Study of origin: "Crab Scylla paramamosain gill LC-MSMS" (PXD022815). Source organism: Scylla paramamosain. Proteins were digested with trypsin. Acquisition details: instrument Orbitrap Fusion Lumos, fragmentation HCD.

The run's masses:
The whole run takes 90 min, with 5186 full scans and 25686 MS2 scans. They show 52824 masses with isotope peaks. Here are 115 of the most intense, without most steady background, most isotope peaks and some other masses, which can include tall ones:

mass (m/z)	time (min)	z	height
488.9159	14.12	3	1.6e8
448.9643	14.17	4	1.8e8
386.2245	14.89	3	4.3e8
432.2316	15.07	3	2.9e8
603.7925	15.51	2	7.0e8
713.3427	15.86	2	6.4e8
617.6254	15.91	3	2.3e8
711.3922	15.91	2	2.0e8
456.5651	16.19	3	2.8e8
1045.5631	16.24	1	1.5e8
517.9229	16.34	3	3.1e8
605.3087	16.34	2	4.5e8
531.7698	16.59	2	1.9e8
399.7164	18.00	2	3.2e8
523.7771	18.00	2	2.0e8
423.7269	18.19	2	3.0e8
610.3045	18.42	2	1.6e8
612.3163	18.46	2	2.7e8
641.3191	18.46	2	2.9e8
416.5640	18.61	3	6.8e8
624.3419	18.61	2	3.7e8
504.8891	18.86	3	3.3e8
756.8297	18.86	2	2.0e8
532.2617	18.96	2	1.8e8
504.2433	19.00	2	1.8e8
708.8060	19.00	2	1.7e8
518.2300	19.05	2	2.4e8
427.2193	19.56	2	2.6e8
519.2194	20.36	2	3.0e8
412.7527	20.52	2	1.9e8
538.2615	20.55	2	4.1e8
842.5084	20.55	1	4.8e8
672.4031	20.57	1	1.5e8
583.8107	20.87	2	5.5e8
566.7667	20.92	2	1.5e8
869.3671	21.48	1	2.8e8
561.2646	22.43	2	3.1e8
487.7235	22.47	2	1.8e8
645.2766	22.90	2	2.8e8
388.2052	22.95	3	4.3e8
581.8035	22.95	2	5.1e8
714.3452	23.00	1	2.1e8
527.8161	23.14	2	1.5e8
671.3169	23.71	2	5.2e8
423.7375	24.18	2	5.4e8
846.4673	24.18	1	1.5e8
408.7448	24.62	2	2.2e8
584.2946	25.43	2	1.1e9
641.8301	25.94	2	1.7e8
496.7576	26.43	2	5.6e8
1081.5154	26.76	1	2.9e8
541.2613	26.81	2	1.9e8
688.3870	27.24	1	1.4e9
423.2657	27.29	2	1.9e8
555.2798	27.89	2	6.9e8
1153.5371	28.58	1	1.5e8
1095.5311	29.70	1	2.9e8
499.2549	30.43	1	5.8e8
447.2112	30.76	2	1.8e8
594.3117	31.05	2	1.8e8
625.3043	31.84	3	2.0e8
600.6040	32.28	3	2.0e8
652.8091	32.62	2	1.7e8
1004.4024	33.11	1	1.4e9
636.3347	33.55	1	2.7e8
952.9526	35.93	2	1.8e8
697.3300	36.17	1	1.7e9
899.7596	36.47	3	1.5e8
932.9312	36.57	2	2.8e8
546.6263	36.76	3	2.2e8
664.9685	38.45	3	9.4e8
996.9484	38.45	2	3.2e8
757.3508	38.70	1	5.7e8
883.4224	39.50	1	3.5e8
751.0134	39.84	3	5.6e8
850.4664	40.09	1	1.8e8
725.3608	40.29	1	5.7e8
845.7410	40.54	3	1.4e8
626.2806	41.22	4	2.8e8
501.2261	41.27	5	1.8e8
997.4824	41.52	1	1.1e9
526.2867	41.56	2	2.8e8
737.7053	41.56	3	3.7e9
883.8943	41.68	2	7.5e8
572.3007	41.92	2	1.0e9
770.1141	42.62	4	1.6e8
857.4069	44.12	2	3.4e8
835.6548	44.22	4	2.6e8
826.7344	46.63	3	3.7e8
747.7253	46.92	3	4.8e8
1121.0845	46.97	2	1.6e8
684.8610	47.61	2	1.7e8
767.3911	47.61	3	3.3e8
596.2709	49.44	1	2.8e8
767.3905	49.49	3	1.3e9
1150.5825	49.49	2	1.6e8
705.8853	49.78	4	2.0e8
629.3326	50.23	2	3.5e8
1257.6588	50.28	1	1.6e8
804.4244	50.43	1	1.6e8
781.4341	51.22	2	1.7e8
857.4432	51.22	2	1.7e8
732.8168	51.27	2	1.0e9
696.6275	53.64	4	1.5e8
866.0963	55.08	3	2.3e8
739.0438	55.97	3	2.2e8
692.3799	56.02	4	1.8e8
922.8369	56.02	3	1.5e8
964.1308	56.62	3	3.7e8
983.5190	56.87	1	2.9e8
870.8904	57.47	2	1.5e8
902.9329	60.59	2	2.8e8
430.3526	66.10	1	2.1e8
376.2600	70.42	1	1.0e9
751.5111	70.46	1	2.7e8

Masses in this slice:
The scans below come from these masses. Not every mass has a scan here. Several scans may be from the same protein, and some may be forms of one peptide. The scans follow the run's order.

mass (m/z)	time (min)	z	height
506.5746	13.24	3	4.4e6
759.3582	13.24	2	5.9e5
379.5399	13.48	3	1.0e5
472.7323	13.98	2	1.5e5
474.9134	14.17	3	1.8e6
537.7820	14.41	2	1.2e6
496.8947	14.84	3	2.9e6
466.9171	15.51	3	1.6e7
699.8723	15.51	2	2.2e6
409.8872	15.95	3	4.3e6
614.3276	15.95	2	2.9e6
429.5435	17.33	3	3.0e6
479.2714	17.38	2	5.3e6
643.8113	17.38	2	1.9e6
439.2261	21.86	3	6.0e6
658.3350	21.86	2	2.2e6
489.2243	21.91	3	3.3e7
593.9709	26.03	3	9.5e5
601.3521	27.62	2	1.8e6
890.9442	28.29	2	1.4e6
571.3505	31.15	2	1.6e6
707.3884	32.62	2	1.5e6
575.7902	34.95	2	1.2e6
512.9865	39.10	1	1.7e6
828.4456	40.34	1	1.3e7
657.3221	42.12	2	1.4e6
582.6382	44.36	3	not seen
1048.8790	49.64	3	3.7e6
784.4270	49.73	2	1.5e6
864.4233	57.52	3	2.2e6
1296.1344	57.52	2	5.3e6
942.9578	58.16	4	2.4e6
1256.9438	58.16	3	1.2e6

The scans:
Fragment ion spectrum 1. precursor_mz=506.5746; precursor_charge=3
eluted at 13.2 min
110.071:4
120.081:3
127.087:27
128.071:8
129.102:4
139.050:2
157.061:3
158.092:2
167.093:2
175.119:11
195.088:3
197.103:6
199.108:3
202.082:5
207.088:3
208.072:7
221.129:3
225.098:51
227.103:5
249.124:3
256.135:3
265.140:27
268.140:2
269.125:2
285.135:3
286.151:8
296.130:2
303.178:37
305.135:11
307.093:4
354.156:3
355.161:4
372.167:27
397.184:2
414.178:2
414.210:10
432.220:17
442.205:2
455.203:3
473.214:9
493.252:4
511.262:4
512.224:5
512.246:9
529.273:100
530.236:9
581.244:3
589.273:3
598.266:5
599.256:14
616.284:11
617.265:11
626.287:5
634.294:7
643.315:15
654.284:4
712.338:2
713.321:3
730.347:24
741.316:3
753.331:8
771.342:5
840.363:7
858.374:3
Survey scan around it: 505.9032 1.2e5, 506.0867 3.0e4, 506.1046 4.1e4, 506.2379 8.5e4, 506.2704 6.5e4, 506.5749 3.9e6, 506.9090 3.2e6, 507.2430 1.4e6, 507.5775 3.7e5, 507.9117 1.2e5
Assigned peaks: y1 +R at 175.119; y2 +Q at 303.178; y3 +E at 432.220; y4 +P at 529.273; y4^2 at 265.140; y5 +N at 643.315; y6 +S at 730.347; b2 +SH at 225.098; b3 +F at 372.167; b4 +T at 473.214; b5 +G at 530.236; b6 +S at 617.265; y1-NH3 at 158.092; y2-NH3 at 286.151; y3-H2O at 414.210; y4-H2O at 511.262; y4-NH3 at 512.246; y4-H2O^2 at 256.135; y5-NH3 at 626.287; y6-H2O at 712.338; y6-NH3 at 713.321; b2-H2O at 207.088; b3-H2O at 354.156; b4-H2O at 455.203; b5-H2O at 512.224; b6-H2O at 599.256; b7-NH3 at 771.342; b8-NH3 at 858.374; a2 at 197.103; a6 at 589.273; PE-CO internal at 199.108; SN internal at 202.082; FT-CO internal at 221.129; PE internal at 227.103; FT internal at 249.124; HF internal at 285.135; PEQ internal at 355.161; Imm-H at 110.071; Imm-F at 120.081
Peptide candidates:
#1 SHFTGSK[Carbamyl]SNPEQR (prob. 0.90)
Source protein: a variant or close relative of Hemocyanin subunit 1 (A0A0U1ZVT9)

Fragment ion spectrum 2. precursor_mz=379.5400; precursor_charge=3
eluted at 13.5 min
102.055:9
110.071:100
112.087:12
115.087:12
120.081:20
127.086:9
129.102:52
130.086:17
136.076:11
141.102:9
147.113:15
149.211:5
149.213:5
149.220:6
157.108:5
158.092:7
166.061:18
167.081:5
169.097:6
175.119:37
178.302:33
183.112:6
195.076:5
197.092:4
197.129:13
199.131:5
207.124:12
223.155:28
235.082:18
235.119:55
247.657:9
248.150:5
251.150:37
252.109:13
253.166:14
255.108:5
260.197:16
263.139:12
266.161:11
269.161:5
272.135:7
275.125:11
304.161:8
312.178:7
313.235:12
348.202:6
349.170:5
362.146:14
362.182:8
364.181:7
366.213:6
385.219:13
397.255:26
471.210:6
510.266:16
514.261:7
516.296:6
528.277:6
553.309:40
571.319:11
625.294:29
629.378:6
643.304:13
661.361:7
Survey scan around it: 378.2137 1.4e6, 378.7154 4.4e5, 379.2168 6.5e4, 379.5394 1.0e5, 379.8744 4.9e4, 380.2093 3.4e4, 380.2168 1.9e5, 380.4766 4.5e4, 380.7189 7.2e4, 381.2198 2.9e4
Assigned peaks: y1 +K at 147.113; y2 +L at 260.197; y3 +H at 397.255; y3^2 at 199.131; y4^2 +P at 247.657; b4 at 528.277; b5 +D at 643.304; y1-H2O at 129.102; y1-NH3 at 130.086; b4-H2O at 510.266; b5-H2O at 625.294; a1 at 102.055; PHL internal at 348.202; IRD internal at 385.219; EIRD internal at 514.261; Imm-H at 110.071; Imm-R-NH3 at 112.087
Peptide candidates:
#1 EEIRDPHLK (prob. 0.98)
Source protein: a variant or close relative of Hemocyanin subunit 1 (A0A0U1ZVT9)

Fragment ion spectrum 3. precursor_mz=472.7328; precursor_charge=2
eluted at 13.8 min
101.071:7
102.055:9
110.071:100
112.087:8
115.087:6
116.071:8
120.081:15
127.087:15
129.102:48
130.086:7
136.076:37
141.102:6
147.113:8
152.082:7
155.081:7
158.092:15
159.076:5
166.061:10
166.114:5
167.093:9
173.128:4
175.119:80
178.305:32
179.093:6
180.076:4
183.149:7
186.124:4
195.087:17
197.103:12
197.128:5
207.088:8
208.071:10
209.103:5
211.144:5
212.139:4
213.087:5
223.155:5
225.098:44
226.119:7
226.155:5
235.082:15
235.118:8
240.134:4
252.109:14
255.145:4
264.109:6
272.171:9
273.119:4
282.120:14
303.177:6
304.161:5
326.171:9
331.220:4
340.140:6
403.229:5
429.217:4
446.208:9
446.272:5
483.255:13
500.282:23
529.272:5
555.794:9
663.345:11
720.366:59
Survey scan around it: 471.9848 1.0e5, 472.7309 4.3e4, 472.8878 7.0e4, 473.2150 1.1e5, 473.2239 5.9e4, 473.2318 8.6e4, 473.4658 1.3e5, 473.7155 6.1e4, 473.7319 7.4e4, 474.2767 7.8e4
Assigned peaks: y1 +R at 175.119; y3 +LD at 403.229; y4 +P at 500.282; y5 +Y at 663.345; y6 +G at 720.366; y7^2 +H at 429.217; b2 +SH at 225.098; b3 +G at 282.120; y1-NH3 at 158.092; y2-NH3 at 273.119; y4-NH3 at 483.255; b2-H2O at 207.088; b3-H2O at 264.109; a2 at 197.103; HG-CO internal at 167.093; PL-CO internal at 183.149; HG internal at 195.087; PL internal at 211.144; PLD internal at 326.171; Imm-H at 110.071; Imm-R-NH3 at 112.087; Imm-Y at 136.076
Peptide candidates:
#1 SHGYPLDR (prob. 0.99)
Source protein: a variant or close relative of Hemocyanin subunit 1 (A0A0U1ZVT9)

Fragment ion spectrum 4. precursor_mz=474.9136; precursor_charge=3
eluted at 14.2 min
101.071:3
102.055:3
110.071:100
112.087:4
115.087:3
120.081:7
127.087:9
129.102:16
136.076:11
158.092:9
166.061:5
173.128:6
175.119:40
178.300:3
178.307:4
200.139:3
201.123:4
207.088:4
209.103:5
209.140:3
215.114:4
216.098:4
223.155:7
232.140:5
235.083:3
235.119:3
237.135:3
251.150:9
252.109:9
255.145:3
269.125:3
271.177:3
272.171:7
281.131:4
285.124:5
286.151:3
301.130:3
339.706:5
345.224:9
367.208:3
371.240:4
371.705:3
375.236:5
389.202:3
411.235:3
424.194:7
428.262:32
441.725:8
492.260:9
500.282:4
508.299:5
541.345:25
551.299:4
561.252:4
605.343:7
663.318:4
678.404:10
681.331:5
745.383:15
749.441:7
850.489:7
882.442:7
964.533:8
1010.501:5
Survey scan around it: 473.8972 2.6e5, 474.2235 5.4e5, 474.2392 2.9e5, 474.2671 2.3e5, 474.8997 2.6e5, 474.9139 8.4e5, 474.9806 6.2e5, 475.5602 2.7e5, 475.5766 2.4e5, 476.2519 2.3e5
Assigned peaks: y1 +R at 175.119; y2 +G at 232.140; y3 +L at 345.224; y4 +M[Oxidation] at 492.260; y5 +I at 605.343; y6^2 +H at 371.705; y10^3 at 389.202; b7 at 681.331; y1-NH3 at 158.092; y2-NH3 at 215.114; y4-CH4SO at 428.262; y5-CH4SO at 541.345; y6-CH4SO at 678.404; y6-CH4SO^2 at 339.706; y7-CH4SO at 749.441; y8-CH4SO at 850.489; y9-CH4SO at 964.533; b7-H2O at 663.318; HNTA internal at 424.194; Imm-H at 110.071; Imm-R-NH3 at 112.087
Peptide candidates:
#1 GSLHNTAHIM[Oxidation]LGR (prob. 0.99)
Source protein: a variant or close relative of Hemocyanin subunit 1 (A0A0U1ZVT9)

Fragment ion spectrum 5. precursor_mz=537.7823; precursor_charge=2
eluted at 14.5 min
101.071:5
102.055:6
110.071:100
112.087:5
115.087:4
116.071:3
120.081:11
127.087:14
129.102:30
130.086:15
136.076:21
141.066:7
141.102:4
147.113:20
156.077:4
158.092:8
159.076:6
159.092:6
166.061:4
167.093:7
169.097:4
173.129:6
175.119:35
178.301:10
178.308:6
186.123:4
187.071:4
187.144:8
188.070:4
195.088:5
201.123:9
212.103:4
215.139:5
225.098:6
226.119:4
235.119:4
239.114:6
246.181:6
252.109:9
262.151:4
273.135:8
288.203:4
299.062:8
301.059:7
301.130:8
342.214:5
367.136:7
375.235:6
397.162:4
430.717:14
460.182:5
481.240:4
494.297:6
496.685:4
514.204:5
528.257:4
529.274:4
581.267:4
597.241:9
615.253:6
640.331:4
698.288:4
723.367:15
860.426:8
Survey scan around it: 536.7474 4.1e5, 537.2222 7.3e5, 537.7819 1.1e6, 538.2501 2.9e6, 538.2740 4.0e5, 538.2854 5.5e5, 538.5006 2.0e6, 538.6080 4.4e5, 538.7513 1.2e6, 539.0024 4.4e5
Assigned peaks: y1 +K at 147.113; y2 +V at 246.181; y4 +FT at 494.297; y6 +ND at 723.367; y7 +H at 860.426; y7^2 at 430.717; y8^2 +T at 481.240; b2 +LT at 215.139; b5 +HND at 581.267; y1-H2O at 129.102; y1-NH3 at 130.086; a2 at 187.144; precursor-NH3^2 at 529.274; HND internal at 367.136; HNDF internal at 514.204; Imm-H at 110.071; Imm-F at 120.081
Peptide candidates:
#1 LTHNDFTVK (prob. 0.99)
Source protein: a variant or close relative of Hemocyanin subunit 1 (A0A0U1ZVT9)

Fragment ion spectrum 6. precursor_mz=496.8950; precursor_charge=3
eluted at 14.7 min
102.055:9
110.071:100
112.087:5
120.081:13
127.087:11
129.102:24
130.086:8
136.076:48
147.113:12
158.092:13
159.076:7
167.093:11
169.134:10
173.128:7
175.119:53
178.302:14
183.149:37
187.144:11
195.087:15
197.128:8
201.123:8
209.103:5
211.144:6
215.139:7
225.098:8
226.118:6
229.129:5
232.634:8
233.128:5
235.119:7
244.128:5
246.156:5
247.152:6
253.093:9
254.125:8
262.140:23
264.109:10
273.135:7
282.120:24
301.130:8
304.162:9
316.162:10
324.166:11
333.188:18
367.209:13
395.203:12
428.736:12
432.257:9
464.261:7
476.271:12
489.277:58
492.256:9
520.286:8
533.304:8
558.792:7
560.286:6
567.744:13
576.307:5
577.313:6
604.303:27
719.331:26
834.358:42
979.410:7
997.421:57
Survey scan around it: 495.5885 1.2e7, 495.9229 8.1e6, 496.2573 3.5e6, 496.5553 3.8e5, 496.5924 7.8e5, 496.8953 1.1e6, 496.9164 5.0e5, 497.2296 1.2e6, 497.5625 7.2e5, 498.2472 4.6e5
Assigned peaks: y1 +R at 175.119; y2 +A at 246.156; y3 +S at 333.188; y4 +V at 432.257; y5 +G at 489.277; y6 +D at 604.303; y7 +D at 719.331; y8 +D at 834.358; y9 +Y at 997.421; y10^2 +H at 567.744; b2 +PL at 211.144; b5 +SGH at 492.256; y1-NH3 at 158.092; y2-NH3 at 229.129; y3-NH3 at 316.162; y9-H2O at 979.410; a2 at 183.149; a5 at 464.261; SA internal at 159.076; GH-CO internal at 167.093; LS-CO internal at 173.128; GH internal at 195.087; LS internal at 201.123; GVS-H2O internal at 226.118; GVS internal at 244.128; SGH-H2O internal at 264.109; HY-CO internal at 273.135; SGH internal at 282.120; HY internal at 301.130; LSGH internal at 395.203; Imm-H at 110.071; Imm-R-NH3 at 112.087; Imm-Y at 136.076
Peptide candidates:
#1 PLSGHYDDDGVSAR (prob. 0.99)
Source protein: a variant or close relative of Hemocyanin subunit 1 (A0A0U1ZVT9)

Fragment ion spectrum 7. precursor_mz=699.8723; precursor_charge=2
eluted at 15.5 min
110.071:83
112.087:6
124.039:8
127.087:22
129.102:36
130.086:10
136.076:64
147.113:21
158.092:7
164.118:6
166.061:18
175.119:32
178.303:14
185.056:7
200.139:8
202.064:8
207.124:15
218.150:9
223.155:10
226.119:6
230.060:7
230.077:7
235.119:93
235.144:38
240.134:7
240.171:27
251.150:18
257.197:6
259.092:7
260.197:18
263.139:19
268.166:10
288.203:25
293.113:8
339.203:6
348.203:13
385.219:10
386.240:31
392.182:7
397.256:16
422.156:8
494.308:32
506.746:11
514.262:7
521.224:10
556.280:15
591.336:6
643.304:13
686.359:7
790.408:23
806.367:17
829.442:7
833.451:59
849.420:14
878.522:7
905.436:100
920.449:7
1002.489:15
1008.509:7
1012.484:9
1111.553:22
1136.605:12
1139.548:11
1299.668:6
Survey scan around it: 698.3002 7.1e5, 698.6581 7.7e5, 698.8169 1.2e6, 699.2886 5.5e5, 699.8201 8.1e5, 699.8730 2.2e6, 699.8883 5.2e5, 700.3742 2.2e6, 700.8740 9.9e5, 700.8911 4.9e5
Relative to scan 2, the neutral mass is about 262.13 Da heavier. Recurring here: that scan's y1, y2 and y3. Shifted by that mass: that scan's b4 to 790.408 (b6 here), b5 to 905.436 (b7 here).
Assigned peaks: y1 +K at 147.113; y2 +L at 260.197; y3 +H at 397.256; y4 +P at 494.308; y7 +IRD at 878.522; y9 +EE at 1136.605; y10 +Y at 1299.668; b2 +VY at 263.139; b3 +E at 392.182; b4 +E at 521.224; b6 +IR at 790.408; b7 +D at 905.436; b8 +P at 1002.489; b9 +H at 1139.548; y1-H2O at 129.102; y1-NH3 at 130.086; a2 at 235.144; a9 at 1111.553; PH-CO internal at 207.124; HL-CO internal at 223.155; PH internal at 235.119; HL internal at 251.150; EE internal at 259.092; YE internal at 293.113; PHL internal at 348.203; IRD internal at 385.219; YEE internal at 422.156; EIRD internal at 514.262; Imm-H at 110.071; Imm-R-NH3 at 112.087; Imm-Y at 136.076
Peptide candidates:
#1 VYEEIRDPHLK (prob. 0.99)
Source protein: a variant or close relative of Hemocyanin subunit 1 (A0A0U1ZVT9)

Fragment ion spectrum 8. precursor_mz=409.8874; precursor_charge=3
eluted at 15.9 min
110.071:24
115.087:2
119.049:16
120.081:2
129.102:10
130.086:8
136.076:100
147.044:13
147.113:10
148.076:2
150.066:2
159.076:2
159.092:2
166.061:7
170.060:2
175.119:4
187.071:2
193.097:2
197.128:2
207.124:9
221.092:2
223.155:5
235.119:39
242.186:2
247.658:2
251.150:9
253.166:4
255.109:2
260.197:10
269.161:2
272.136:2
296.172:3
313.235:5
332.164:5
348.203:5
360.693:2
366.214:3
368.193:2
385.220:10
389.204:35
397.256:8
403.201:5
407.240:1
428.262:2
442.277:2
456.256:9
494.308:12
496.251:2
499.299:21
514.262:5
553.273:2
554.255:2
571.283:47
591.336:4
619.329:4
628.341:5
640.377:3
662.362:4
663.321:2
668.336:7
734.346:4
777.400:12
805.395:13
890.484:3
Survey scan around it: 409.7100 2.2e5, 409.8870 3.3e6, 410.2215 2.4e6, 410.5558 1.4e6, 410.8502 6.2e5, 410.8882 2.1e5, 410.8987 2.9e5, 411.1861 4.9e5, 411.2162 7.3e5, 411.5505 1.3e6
Assigned peaks: y1 +K at 147.113; y2 +L at 260.197; y3 +H at 397.256; y4 +P at 494.308; y4^2 at 247.658; b2 +YG at 221.092; b6 at 734.346; y1-H2O at 129.102; y1-NH3 at 130.086; y2-H2O at 242.186; a2 at 193.097; PHL internal at 348.203; IRD internal at 385.220; GEIR internal at 456.256; EIRD internal at 514.262; Imm-H at 110.071; Imm-Y at 136.076
Peptide candidates:
#1 YGEIRDPHLK (prob. 0.95)
Source protein: a variant or close relative of Hemocyanin subunit 1 (A0A0U1ZVT9)

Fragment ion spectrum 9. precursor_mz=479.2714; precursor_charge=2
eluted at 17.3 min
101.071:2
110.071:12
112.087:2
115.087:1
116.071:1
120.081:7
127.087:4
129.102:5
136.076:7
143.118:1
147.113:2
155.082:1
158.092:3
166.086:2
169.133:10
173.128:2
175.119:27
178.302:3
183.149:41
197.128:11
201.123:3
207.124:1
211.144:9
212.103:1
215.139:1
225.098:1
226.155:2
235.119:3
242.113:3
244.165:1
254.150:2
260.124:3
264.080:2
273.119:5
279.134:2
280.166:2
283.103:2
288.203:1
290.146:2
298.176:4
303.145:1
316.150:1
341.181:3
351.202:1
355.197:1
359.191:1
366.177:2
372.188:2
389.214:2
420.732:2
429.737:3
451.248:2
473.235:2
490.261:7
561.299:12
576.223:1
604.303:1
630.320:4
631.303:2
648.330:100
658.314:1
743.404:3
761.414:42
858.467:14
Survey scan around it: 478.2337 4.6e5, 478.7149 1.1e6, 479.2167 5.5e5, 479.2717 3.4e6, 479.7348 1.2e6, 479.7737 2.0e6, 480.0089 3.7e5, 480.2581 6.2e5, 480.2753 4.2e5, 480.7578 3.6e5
Assigned peaks: y1 +R at 175.119; y2 +D at 290.146; y3 +V at 389.214; y4 +T at 490.261; y5 +A at 561.299; y6 +S at 648.330; y7 +I at 761.414; y8 +P at 858.467; y8^2 at 429.737; b2 +VP at 197.128; y1-NH3 at 158.092; y2-NH3 at 273.119; y3-NH3 at 372.188; y4-NH3 at 473.235; y6-H2O at 630.320; y6-NH3 at 631.303; y7-H2O at 743.404; y8-H2O^2 at 420.732; a2 at 169.133; IS-CO internal at 173.128; PI-CO internal at 183.149; IS internal at 201.123; PI internal at 211.144; SAT-H2O internal at 242.113; SAT internal at 260.124; PIS-H2O internal at 280.166; PIS internal at 298.176; TVD internal at 316.150; SATV internal at 359.191; Imm-R-NH3 at 112.087
Peptide candidates:
#1 VPISATVDR (prob. 0.99)
Source protein: a variant or close relative of Hemocyanin subunit 1 (A0A0U1ZVT9)

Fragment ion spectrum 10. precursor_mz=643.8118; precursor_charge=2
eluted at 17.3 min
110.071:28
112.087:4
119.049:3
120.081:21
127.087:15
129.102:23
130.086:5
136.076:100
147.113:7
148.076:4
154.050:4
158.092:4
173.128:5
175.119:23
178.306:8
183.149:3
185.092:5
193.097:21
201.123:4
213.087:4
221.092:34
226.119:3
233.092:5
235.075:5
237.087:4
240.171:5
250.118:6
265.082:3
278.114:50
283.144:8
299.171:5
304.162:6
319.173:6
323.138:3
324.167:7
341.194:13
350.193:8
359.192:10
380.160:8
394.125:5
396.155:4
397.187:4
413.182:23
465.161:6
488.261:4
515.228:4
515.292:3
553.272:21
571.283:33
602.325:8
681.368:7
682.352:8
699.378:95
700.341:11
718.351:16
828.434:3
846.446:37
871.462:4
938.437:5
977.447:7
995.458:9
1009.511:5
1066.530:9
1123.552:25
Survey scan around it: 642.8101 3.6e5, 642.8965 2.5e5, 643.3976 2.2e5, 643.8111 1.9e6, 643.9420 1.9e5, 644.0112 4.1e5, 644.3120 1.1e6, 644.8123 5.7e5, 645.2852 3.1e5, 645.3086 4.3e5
Assigned peaks: y1 +K at 147.113; y3 +PD at 359.192; y4 +R at 515.292; y5 +S at 602.325; y6 +P at 699.378; y6^2 at 350.193; y7 +F at 846.446; y8 +Y at 1009.511; y9 +G at 1066.530; y10 +G at 1123.552; b2 +YG at 221.092; b3 +G at 278.114; y1-H2O at 129.102; y1-NH3 at 130.086; y6-H2O at 681.368; y6-NH3 at 682.352; y7-H2O at 828.434; y10-H2O^2 at 553.272; a2 at 193.097; a3 at 250.118; PS internal at 185.092; PD internal at 213.087; PSR internal at 341.194; FPSR internal at 488.261; Imm-R-NH3 at 112.087; Imm-F at 120.081; Imm-Y at 136.076
Peptide candidates:
#1 YGGYFPSRPDK (prob. 0.99)
Source protein: a variant or close relative of Hemocyanin subunit 1 (A0A0U1ZVT9)

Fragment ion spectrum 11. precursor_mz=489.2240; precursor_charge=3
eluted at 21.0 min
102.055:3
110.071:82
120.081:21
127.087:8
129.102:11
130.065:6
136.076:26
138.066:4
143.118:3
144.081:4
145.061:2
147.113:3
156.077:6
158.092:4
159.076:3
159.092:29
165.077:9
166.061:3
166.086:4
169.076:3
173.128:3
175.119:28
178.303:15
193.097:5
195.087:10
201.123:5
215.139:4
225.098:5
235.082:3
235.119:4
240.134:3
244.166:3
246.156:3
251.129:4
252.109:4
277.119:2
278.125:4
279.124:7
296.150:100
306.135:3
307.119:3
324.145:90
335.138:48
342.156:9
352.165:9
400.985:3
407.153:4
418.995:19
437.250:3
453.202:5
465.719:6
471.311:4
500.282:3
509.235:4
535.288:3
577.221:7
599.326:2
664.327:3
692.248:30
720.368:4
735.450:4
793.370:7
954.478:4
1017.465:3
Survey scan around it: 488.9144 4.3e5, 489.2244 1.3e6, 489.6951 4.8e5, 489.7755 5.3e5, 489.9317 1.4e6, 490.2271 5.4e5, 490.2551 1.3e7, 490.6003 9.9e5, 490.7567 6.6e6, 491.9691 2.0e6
Assigned peaks: y1 +K at 147.113; y2 +P at 244.166; y5 +FSG at 535.288; y6 +E at 664.327; y7 +E at 793.370; y8^2 +H at 465.719; y9 +S at 1017.465; y9^2 at 509.235; y1-H2O at 129.102; a2 at 145.061; Imm-E at 102.055; Imm-H at 110.071; Imm-F at 120.081; Imm-Y at 136.076
Peptide candidates:
#1 DGYISHEEFSGPK (prob. 0.99)
Source protein: peptidylprolyl isomerase (O3P69_010751, A0AAW0TG53)

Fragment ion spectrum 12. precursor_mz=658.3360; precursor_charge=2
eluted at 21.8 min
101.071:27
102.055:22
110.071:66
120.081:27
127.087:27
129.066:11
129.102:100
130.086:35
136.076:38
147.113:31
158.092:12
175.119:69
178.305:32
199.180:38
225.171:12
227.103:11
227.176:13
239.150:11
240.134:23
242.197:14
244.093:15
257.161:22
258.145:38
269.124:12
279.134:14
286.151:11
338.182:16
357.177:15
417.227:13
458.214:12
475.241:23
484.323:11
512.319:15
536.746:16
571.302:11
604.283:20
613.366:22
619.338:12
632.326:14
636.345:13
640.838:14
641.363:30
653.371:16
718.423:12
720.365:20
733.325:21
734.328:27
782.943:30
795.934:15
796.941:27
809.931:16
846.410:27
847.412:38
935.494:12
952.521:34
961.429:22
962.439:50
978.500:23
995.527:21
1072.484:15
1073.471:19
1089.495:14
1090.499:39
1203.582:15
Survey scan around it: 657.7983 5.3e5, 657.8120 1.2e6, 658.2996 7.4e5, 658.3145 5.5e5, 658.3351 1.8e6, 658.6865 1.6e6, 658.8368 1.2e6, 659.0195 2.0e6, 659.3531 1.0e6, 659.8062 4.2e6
Assigned peaks: y1 +R at 175.119; y2 +Y at 338.182; y3 +H at 475.241; y4 +E at 604.283; y5 +E at 733.325; y6 +I at 846.410; y7 +D at 961.429; y8 +Q at 1089.495; b2 +IL at 227.176; y1-NH3 at 158.092; y3-NH3 at 458.214; a2 at 199.180; LQD internal at 357.177; Imm-Q at 101.071; Imm-E at 102.055; Imm-H at 110.071; Imm-Y at 136.076
Peptide candidates:
#1 ILQDIEEHYR (prob. 0.99)
Source protein: Eukaryotic initiation factor 4A (O3P69_006592, A0AAW0U6S6)

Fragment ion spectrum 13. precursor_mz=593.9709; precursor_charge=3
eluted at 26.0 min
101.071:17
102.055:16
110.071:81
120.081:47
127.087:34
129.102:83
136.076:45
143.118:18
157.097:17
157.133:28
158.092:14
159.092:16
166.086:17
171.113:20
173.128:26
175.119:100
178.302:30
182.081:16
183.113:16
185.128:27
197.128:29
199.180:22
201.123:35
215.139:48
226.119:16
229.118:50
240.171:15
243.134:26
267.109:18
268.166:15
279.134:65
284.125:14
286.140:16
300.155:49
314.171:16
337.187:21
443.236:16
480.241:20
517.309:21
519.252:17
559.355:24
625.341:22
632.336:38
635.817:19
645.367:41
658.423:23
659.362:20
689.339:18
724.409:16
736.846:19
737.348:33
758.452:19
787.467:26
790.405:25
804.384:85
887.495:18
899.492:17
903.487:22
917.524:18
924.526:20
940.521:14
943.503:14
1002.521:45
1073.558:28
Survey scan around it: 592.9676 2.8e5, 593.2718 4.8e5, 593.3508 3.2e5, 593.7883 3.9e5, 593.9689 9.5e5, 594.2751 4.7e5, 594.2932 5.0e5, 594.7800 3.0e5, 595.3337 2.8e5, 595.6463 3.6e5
Assigned peaks: y1 +R at 175.119; y5 at 559.355; y6 +V at 658.423; y7 +E at 787.467; y8 +H at 924.526; b2 +ID at 229.118; y1-NH3 at 158.092; a2 at 201.123; DVA internal at 286.140; Imm-E at 102.055; Imm-H at 110.071
Peptide candidates:
#1 IDVANNNDHEVLATVR (prob. 0.90)
Source protein: a variant or close relative of Hemocyanin subunit 1 (A0A0U1ZVT9)

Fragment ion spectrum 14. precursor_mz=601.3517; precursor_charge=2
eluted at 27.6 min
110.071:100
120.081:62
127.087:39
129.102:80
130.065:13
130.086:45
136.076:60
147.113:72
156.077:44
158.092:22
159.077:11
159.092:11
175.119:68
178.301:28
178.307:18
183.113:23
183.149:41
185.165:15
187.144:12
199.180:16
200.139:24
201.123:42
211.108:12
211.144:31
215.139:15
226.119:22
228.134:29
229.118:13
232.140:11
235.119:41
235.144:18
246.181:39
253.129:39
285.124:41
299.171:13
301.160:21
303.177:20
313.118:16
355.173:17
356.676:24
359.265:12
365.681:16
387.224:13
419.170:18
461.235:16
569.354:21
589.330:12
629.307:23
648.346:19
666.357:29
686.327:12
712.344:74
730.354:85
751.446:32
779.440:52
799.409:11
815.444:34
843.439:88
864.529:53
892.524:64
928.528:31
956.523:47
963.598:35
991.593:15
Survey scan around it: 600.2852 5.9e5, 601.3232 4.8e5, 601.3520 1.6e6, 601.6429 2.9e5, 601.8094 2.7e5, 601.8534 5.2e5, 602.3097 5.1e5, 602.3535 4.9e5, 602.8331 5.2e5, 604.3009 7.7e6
Assigned peaks: y1 +K at 147.113; y2 +V at 246.181; y3 +L at 359.265; b3 +M[Oxidation]RD at 419.170; b5 +PI at 629.307; b6 +T at 730.354; b6^2 at 365.681; b7 +I at 843.439; b8 +L at 956.523; y1-H2O at 129.102; y1-NH3 at 130.086; b3-CH4SO at 355.173; b6-CH4SO at 666.357; b6-H2O at 712.344; b6-H2O^2 at 356.676; b7-CH4SO at 779.440; b8-CH4SO at 892.524; b9-CH4SO at 991.593; a7 at 815.444; a8 at 928.528; precursor-CH4SO^2 at 569.354
Peptide candidates:
#1 M[Oxidation]RDPITILVK (prob. 0.99)
Source protein: Eukaryotic initiation factor 4A (O3P69_006592, A0AAW0U6S6)

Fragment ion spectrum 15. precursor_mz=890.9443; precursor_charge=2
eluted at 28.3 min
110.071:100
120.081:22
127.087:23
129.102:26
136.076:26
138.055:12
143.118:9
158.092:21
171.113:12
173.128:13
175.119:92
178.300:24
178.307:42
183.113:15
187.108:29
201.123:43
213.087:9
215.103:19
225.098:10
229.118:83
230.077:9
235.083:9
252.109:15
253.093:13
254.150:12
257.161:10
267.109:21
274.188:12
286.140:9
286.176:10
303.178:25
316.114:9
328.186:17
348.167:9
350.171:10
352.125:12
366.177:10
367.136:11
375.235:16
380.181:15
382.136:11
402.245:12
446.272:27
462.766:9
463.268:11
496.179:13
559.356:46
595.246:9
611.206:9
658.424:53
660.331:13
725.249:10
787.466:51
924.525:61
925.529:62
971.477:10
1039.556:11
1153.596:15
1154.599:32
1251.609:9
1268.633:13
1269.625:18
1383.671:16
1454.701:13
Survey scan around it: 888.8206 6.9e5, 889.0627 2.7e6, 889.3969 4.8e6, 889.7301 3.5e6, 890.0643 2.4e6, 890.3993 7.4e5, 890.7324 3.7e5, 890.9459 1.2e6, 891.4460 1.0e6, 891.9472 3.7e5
Compared with scan 13, the neutral mass is about 0.98 Da heavier. Shared peaks include that scan's b2, y1, y5, y6, y7 and y8.
Assigned peaks: y1 +R at 175.119; y2 +V at 274.188; y3 +T at 375.235; y4 +A at 446.272; y5 +L at 559.356; y6 +V at 658.424; y7 +E at 787.466; y8 +H at 924.525; y8^2 at 462.766; y9 +D at 1039.556; y10 +N at 1153.596; y11 +N[Deamidated] at 1268.633; b2 +ID at 229.118; b3 +V at 328.186; y1-NH3 at 158.092; y2-NH3 at 257.161; a2 at 201.123; VA-CO internal at 143.118; VA internal at 171.113; DV-CO internal at 187.108; DV internal at 215.103; DH-CO internal at 225.098; NN[Deamidated] internal at 230.077; DH internal at 253.093; HE internal at 267.109; DVA internal at 286.140; LAT internal at 286.176; HEV-H2O internal at 348.167; HEV internal at 366.177; NDH internal at 367.136; DHE internal at 382.136; NDHE internal at 496.179; Imm-H at 110.071; y8+i at 925.529; y11+i at 1269.625
Peptide candidates:
#1 IDVANN[Deamidated]NDHEVLATVR (prob. 0.75)
#2 IDVANNN[Deamidated]DHEVLATVR (prob. 0.25)
Too few site-determining ions to place the modification firmly.
Source protein: a variant or close relative of Hemocyanin subunit 1 (A0A0U1ZVT9)

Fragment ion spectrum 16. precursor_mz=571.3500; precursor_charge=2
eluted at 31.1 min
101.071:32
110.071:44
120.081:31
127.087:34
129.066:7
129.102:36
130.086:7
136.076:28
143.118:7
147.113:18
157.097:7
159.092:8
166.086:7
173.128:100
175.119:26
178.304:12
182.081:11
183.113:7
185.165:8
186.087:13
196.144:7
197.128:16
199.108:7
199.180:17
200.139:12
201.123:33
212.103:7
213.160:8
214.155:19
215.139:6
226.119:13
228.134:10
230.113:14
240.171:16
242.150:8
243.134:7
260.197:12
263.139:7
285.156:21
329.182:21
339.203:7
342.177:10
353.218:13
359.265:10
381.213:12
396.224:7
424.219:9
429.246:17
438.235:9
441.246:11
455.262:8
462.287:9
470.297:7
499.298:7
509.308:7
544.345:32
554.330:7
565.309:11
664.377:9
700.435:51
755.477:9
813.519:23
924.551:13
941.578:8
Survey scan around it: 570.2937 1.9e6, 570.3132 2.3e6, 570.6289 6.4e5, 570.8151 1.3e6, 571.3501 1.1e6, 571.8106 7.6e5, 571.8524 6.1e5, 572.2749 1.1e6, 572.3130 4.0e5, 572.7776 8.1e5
Assigned peaks: y1 +K at 147.113; y2 +I at 260.197; y3 +V at 359.265; y5 +GQ at 544.345; y7 +GV at 700.435; y8 +I at 813.519; y9 +Q at 941.578; b2 +TV at 201.123; b3 +Q at 329.182; y1-H2O at 129.102; y1-NH3 at 130.086; y4-NH3 at 470.297; y9-NH3 at 924.551; b2-H2O at 183.113; a2 at 173.128; VGQ internal at 285.156; GVGQ internal at 342.177; Imm-Q at 101.071
Peptide candidates:
#1 TVQIGVGQVIK (prob. 0.99)
Source protein: peptidylprolyl isomerase (O3P69_010751, A0AAW0TG53)

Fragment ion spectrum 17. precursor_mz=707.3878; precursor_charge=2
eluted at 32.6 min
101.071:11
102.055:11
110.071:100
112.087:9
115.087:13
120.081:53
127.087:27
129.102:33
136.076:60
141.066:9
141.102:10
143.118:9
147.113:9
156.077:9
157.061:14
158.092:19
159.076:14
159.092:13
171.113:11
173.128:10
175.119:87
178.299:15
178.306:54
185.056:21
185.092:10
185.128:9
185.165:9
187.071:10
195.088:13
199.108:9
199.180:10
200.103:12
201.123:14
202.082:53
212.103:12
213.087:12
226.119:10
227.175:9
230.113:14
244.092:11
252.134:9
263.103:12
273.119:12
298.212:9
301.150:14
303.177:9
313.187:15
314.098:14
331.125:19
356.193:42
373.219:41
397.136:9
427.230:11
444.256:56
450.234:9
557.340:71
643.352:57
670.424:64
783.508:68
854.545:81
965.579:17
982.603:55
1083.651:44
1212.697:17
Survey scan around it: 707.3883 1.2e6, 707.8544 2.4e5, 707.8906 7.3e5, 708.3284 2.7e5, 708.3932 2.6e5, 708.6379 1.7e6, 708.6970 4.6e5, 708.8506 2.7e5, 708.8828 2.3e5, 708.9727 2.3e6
Assigned peaks: y1 +R at 175.119; y3 +PT at 373.219; y4 +A at 444.256; y5 +L at 557.340; y6 +I at 670.424; y7 +L at 783.508; y8 +A at 854.545; y9 +Q at 982.603; y10 +T at 1083.651; y11 +E at 1212.697; b2 +SN at 202.082; b3 +E at 331.125; y1-NH3 at 158.092; y3-NH3 at 356.193; y4-NH3 at 427.230; y9-NH3 at 965.579; b2-NH3 at 185.056; b3-NH3 at 314.098; PT-CO internal at 171.113; AL internal at 185.128; PT internal at 199.108; LI-CO internal at 199.180; QA internal at 200.103; TQ-H2O internal at 212.103; LI internal at 227.175; TQ internal at 230.113; NE internal at 244.092; ALI internal at 298.212; TQA internal at 301.150; QAL internal at 313.187; Imm-Q at 101.071; Imm-E at 102.055; Imm-R-NH3 at 112.087
Peptide candidates:
#1 SNETQALILAPTR (prob. 0.99)
Source protein: Eukaryotic initiation factor 4A (O3P69_006592, A0AAW0U6S6)

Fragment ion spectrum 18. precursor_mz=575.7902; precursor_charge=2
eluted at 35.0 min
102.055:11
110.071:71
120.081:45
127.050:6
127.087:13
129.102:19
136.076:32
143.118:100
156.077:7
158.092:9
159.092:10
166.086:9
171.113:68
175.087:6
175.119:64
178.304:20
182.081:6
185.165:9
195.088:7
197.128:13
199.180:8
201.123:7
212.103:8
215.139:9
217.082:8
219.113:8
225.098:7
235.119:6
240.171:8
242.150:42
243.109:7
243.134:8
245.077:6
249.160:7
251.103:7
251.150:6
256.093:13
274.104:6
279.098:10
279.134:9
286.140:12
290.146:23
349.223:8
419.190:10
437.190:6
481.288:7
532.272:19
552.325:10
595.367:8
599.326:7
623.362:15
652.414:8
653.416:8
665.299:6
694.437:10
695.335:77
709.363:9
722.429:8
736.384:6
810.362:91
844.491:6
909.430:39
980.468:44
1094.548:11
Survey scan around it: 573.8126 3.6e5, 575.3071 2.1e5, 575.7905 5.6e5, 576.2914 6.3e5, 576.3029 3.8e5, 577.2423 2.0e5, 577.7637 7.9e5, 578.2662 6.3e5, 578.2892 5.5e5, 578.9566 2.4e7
Assigned peaks: y1 +R at 175.119; y2 +D at 290.146; y3 +E at 419.190; y4 +L at 532.272; y5 +Y at 695.335; y6 +D at 810.362; y7 +V at 909.430; y8 +A at 980.468; b2 +GL at 171.113; b3 +A at 242.150; y1-NH3 at 158.092; a2 at 143.118; LE-CO internal at 215.139; ED-CO internal at 217.082; LE internal at 243.134; ED internal at 245.077; DY-CO internal at 251.103; DY internal at 279.098; AVD internal at 286.140; Imm-E at 102.055; Imm-Y at 136.076
Peptide candidates:
#1 GLAVDYLEDR (prob. 0.99)
Source protein: MOSC domain-containing protein (O3P69_015956, A0AAW0T996)

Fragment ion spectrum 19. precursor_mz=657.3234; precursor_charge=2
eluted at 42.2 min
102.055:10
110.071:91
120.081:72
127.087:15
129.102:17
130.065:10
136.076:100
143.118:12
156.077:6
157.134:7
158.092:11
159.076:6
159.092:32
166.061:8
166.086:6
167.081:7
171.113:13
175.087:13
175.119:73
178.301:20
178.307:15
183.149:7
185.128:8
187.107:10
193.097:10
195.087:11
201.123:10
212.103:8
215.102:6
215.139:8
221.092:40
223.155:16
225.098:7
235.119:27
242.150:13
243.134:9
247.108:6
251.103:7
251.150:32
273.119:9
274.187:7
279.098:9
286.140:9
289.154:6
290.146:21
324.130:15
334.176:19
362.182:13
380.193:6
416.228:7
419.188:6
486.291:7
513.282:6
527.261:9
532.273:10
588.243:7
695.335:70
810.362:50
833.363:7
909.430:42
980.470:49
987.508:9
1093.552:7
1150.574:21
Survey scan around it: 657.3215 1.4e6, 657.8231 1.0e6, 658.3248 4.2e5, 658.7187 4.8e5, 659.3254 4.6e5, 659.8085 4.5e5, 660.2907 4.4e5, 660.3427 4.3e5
Relative to scan 18, this peptide measures about 163.07 Da heavier. The peaks in common include that scan's y1, y2, y3, y4, y5, y6, y7 and y8. Shifted by that mass: scan 18's b2 to 334.176 (b3 here).
Assigned peaks: y1 +R at 175.119; y2 +D at 290.146; y3 +E at 419.188; y4 +L at 532.273; y5 +Y at 695.335; y6 +D at 810.362; y7 +V at 909.430; y8 +A at 980.470; y9 +L at 1093.552; y10 +G at 1150.574; b2 +YG at 221.092; b3 +L at 334.176; y1-NH3 at 158.092; y2-NH3 at 273.119; a2 at 193.097; GL-CO internal at 143.118; LA-CO internal at 157.134; GL internal at 171.113; LA internal at 185.128; VD-CO internal at 187.107; VD internal at 215.102; LE-CO internal at 215.139; GLA internal at 242.150; LE internal at 243.134; DY-CO internal at 251.103; DY internal at 279.098; AVD internal at 286.140; Imm-E at 102.055; Imm-Y at 136.076
Peptide candidates:
#1 YGLAVDYLEDR (prob. 0.99)
Source protein: MOSC domain-containing protein (O3P69_015956, A0AAW0T996)

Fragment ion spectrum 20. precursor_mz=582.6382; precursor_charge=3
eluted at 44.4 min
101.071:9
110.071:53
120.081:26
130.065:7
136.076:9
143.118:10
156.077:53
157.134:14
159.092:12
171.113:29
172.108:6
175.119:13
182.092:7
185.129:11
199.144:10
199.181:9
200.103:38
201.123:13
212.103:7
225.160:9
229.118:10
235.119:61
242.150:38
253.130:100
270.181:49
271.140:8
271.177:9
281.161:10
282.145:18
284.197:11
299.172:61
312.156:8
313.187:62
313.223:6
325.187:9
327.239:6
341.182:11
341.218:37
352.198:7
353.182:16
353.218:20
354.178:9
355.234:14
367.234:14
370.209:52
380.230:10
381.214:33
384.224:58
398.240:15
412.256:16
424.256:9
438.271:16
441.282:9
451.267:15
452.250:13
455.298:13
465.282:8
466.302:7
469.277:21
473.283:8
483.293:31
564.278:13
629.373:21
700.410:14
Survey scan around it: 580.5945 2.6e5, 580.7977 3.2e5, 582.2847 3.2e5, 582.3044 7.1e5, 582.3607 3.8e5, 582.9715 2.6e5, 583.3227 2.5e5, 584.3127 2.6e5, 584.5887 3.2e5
Assigned peaks: y1 +R at 175.119; y4 +AQV at 473.283; y6 +GV at 629.373; y7 +A at 700.410; a1 at 101.071; Imm-F at 120.081
Peptide candidates:
#1 QDNVQFVDVAGVAQVR selected as M+1 (prob. 0.50)
Source protein: a variant or close relative of Hemocyanin subunit 1 (A0A0U1ZVT9), if the peptide is right

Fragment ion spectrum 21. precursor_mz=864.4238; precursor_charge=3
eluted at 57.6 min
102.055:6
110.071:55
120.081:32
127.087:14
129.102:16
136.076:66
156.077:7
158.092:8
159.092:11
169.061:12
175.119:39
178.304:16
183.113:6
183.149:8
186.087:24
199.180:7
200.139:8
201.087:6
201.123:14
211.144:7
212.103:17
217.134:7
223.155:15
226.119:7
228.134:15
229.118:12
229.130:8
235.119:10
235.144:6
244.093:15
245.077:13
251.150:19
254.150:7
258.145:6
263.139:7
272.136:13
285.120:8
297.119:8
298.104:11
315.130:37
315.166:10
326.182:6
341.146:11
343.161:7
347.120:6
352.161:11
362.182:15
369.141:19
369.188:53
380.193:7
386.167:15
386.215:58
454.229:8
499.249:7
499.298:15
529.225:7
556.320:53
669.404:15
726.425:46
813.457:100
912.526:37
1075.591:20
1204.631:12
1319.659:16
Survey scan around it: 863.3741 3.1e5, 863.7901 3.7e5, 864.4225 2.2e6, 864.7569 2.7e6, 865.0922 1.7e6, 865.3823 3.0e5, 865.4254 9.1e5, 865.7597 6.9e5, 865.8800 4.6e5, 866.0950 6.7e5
Assigned peaks: y1 +R at 175.119; y3 +PN at 386.215; y4 +L at 499.298; y5 +G at 556.320; y6 +L at 669.404; y7 +G at 726.425; y8 +S at 813.457; y9 +V at 912.526; y10 +Y at 1075.591; y11 +E at 1204.631; y12 +D at 1319.659; b2 +AN at 186.087; b3 +E at 315.130; b4 +A at 386.167; b5 +L at 499.249; y2-NH3 at 272.136; y3-NH3 at 369.188; b2-NH3 at 169.061; b3-H2O at 297.119; b3-NH3 at 298.104; b4-NH3 at 369.141; a2 at 158.092; LS-H2O internal at 183.113; LP-CO internal at 183.149; LN-CO internal at 200.139; EA internal at 201.087; LS internal at 201.123; LP internal at 211.144; PN internal at 212.103; LN internal at 228.134; DL internal at 229.118; YV-CO internal at 235.144; NE internal at 244.093; DE internal at 245.077; SGL internal at 258.145; YV internal at 263.139; SGLG internal at 315.166; DLN internal at 343.161; SGSD internal at 347.120; Imm-E at 102.055; Imm-Y at 136.076
Peptide candidates:
#1 ANEALSSGSDLNLDEYVSGLGLPNR (prob. 0.99)
Source protein: a variant or close relative of Hemocyanin subunit 1 (A0A0U1ZVT9)

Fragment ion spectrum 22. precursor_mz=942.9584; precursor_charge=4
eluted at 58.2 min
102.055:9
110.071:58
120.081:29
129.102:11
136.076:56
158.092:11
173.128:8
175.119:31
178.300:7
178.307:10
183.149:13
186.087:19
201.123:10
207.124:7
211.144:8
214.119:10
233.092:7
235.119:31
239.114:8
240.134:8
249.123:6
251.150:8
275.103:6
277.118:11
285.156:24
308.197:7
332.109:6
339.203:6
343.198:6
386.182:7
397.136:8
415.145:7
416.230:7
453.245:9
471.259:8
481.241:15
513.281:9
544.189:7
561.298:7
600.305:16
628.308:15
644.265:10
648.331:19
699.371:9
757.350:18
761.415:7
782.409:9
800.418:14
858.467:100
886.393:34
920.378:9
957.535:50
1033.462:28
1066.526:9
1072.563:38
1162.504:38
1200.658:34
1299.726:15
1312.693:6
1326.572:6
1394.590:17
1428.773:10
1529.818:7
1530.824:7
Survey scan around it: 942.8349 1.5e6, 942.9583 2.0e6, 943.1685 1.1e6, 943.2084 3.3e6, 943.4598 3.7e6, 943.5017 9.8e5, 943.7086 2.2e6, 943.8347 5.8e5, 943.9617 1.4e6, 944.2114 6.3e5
Against scan 9, the neutral mass is about 2811.28 Da heavier. Shared peaks include scan 9's y1, y5, y6, y7 and y8.
Assigned peaks: y1 +R at 175.119; y5 at 561.298; y6 +S at 648.331; y7 +I at 761.415; y8 +P at 858.467; y9 +V at 957.535; y10 +D at 1072.563; y11 +K at 1200.658; y12 +V at 1299.726; y13 +E at 1428.773; y14 +T at 1529.818; b4 at 481.241; b5 +F at 628.308; b6 +E at 757.350; b7 +E at 886.393; b8 +F at 1033.462; b9 +E at 1162.504; y1-NH3 at 158.092; b11-H2O at 1394.590; a4 at 453.245; SL-CO internal at 173.128; PI-CO internal at 183.149; NA internal at 186.087; SL internal at 201.123; PI internal at 211.144; VN internal at 214.119; TH internal at 239.114; FE-CO internal at 249.123; FE internal at 277.118; VNA internal at 285.156; DDT internal at 332.109; VKD internal at 343.198; THF internal at 386.182; Imm-E at 102.055; Imm-H at 110.071; Imm-F at 120.081; Imm-Y at 136.076; y14+i at 1530.824
Peptide candidates:
#1 LETHFEEFEYSLVNAVDDTTEVKDVPISATVDR (prob. 0.99)
Source protein: a variant or close relative of Hemocyanin subunit 1 (A0A0U1ZVT9)

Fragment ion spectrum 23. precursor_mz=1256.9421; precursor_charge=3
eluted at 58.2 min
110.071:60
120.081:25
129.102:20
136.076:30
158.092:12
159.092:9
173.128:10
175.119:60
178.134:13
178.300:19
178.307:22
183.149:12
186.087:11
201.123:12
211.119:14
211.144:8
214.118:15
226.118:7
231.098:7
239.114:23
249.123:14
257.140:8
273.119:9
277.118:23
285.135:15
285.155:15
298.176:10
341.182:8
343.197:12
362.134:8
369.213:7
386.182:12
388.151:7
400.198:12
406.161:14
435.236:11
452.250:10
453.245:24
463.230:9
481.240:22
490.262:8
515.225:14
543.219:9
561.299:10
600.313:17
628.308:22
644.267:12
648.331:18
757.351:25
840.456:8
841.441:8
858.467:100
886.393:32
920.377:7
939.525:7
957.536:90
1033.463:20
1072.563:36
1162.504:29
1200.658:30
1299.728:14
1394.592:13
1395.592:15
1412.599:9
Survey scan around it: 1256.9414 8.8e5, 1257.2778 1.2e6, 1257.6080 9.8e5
Same neutral mass as scan 22, at another charge and at about the same time. Recurring here: scan 22's y1, y5, y6, y8, y9, y10, y11 and y12.
Assigned peaks: y1 +R at 175.119; y4 +TVD at 490.262; y5 +A at 561.299; y6 +S at 648.331; y8 +PI at 858.467; y9 +V at 957.536; y10 +D at 1072.563; y11 +K at 1200.658; y12 +V at 1299.728; b4 at 481.240; b5 +F at 628.308; b6 +E at 757.351; b7 +E at 886.393; b8 +F at 1033.463; b9 +E at 1162.504; b11 +YS at 1412.599; y1-NH3 at 158.092; y2-NH3 at 273.119; y8-H2O at 840.456; y8-NH3 at 841.441; y9-H2O at 939.525; b4-H2O at 463.230; b11-H2O at 1394.592; a4 at 453.245; a5 at 600.313; SL-CO internal at 173.128; PI-CO internal at 183.149; NA internal at 186.087; SL internal at 201.123; TH-CO internal at 211.119; PI internal at 211.144; VN internal at 214.118; ET internal at 231.098; TH internal at 239.114; FE-CO internal at 249.123; HF-CO internal at 257.140; FE internal at 277.118; HF internal at 285.135; VNA internal at 285.155; PIS internal at 298.176; VKD internal at 343.197; PISA internal at 369.213; THF internal at 386.182; FEE-H2O internal at 388.151; FEE internal at 406.161; ETHF internal at 515.225; HFEE internal at 543.219; Imm-H at 110.071; Imm-F at 120.081; Imm-Y at 136.076; b11-H2O+i at 1395.592
Peptide candidates:
#1 LETHFEEFEYSLVNAVDDTTEVKDVPISATVDR (prob. 0.99)
Source protein: a variant or close relative of Hemocyanin subunit 1 (A0A0U1ZVT9)

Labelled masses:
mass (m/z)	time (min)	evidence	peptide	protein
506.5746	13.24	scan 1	SHFTGSK[Carbamyl]SNPEQR	a variant or close relative of Hemocyanin subunit 1 (A0A0U1ZVT9)
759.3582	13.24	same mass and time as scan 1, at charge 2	SHFTGSK[Carbamyl]SNPEQR	a variant or close relative of Hemocyanin subunit 1 (A0A0U1ZVT9)
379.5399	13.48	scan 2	EEIRDPHLK	a variant or close relative of Hemocyanin subunit 1 (A0A0U1ZVT9)
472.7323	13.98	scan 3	SHGYPLDR	a variant or close relative of Hemocyanin subunit 1 (A0A0U1ZVT9)
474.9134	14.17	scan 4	GSLHNTAHIM[Oxidation]LGR	a variant or close relative of Hemocyanin subunit 1 (A0A0U1ZVT9)
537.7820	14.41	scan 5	LTHNDFTVK	a variant or close relative of Hemocyanin subunit 1 (A0A0U1ZVT9)
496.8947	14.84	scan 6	PLSGHYDDDGVSAR	a variant or close relative of Hemocyanin subunit 1 (A0A0U1ZVT9)
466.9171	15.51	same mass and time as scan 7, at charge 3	VYEEIRDPHLK	a variant or close relative of Hemocyanin subunit 1 (A0A0U1ZVT9)
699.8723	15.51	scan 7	VYEEIRDPHLK	a variant or close relative of Hemocyanin subunit 1 (A0A0U1ZVT9)
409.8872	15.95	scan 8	YGEIRDPHLK	a variant or close relative of Hemocyanin subunit 1 (A0A0U1ZVT9)
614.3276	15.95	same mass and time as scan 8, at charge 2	YGEIRDPHLK	a variant or close relative of Hemocyanin subunit 1 (A0A0U1ZVT9)
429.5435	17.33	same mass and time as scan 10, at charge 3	YGGYFPSRPDK	a variant or close relative of Hemocyanin subunit 1 (A0A0U1ZVT9)
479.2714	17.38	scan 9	VPISATVDR	a variant or close relative of Hemocyanin subunit 1 (A0A0U1ZVT9)
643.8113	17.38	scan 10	YGGYFPSRPDK	a variant or close relative of Hemocyanin subunit 1 (A0A0U1ZVT9)
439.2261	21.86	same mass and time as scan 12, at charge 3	ILQDIEEHYR	Eukaryotic initiation factor 4A (A0AAW0U6S6)
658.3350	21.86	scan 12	ILQDIEEHYR	Eukaryotic initiation factor 4A (A0AAW0U6S6)
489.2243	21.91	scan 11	DGYISHEEFSGPK	peptidylprolyl isomerase (A0AAW0TG53)
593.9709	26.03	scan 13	IDVANNNDHEVLATVR	a variant or close relative of Hemocyanin subunit 1 (A0A0U1ZVT9)
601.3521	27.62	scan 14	M[Oxidation]RDPITILVK	Eukaryotic initiation factor 4A (A0AAW0U6S6)
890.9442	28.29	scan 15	IDVANN[Deamidated]NDHEVLATVR (site uncertain)	a variant or close relative of Hemocyanin subunit 1 (A0A0U1ZVT9)
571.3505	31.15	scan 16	TVQIGVGQVIK	peptidylprolyl isomerase (A0AAW0TG53)
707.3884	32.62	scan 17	SNETQALILAPTR	Eukaryotic initiation factor 4A (A0AAW0U6S6)
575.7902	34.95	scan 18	GLAVDYLEDR	MOSC domain-containing protein (A0AAW0T996)
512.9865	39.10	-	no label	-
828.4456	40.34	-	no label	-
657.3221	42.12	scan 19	YGLAVDYLEDR	MOSC domain-containing protein (A0AAW0T996)
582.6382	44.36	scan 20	QDNVQFVDVAGVAQVR selected as M+1 (uncertain)	a variant or close relative of Hemocyanin subunit 1 (A0A0U1ZVT9), if the peptide is right
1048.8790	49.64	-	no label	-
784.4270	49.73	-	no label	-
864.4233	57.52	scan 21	ANEALSSGSDLNLDEYVSGLGLPNR	a variant or close relative of Hemocyanin subunit 1 (A0A0U1ZVT9)
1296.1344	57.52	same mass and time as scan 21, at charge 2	ANEALSSGSDLNLDEYVSGLGLPNR	a variant or close relative of Hemocyanin subunit 1 (A0A0U1ZVT9)
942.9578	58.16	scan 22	LETHFEEFEYSLVNAVDDTTEVKDVPISATVDR	a variant or close relative of Hemocyanin subunit 1 (A0A0U1ZVT9)
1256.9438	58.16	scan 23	LETHFEEFEYSLVNAVDDTTEVKDVPISATVDR	a variant or close relative of Hemocyanin subunit 1 (A0A0U1ZVT9)

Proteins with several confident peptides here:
- Scans 1, 2, 3, 4, 5, 6, 7, 8, 9, 10, 13, 15, 21, 22 and 23: 13 peptides of Hemocyanin subunit 1 (A0A0U1ZVT9) or of its close relatives. Scan 20 may belong here too.
- Scans 11 and 16: 2 peptides of peptidylprolyl isomerase (O3P69_010751, A0AAW0TG53). These scans cover residues 68-78 and 188-200 of its 204 residues.
- Scans 12, 14 and 17: 3 peptides of Eukaryotic initiation factor 4A (O3P69_006592, A0AAW0U6S6). These scans cover residues 125-137, 254-263 and 409-418 of its 432 residues.
- Scans 18 and 19: 2 peptides of MOSC domain-containing protein (O3P69_015956, A0AAW0T996). These scans cover residues 115-125 of its 392 residues.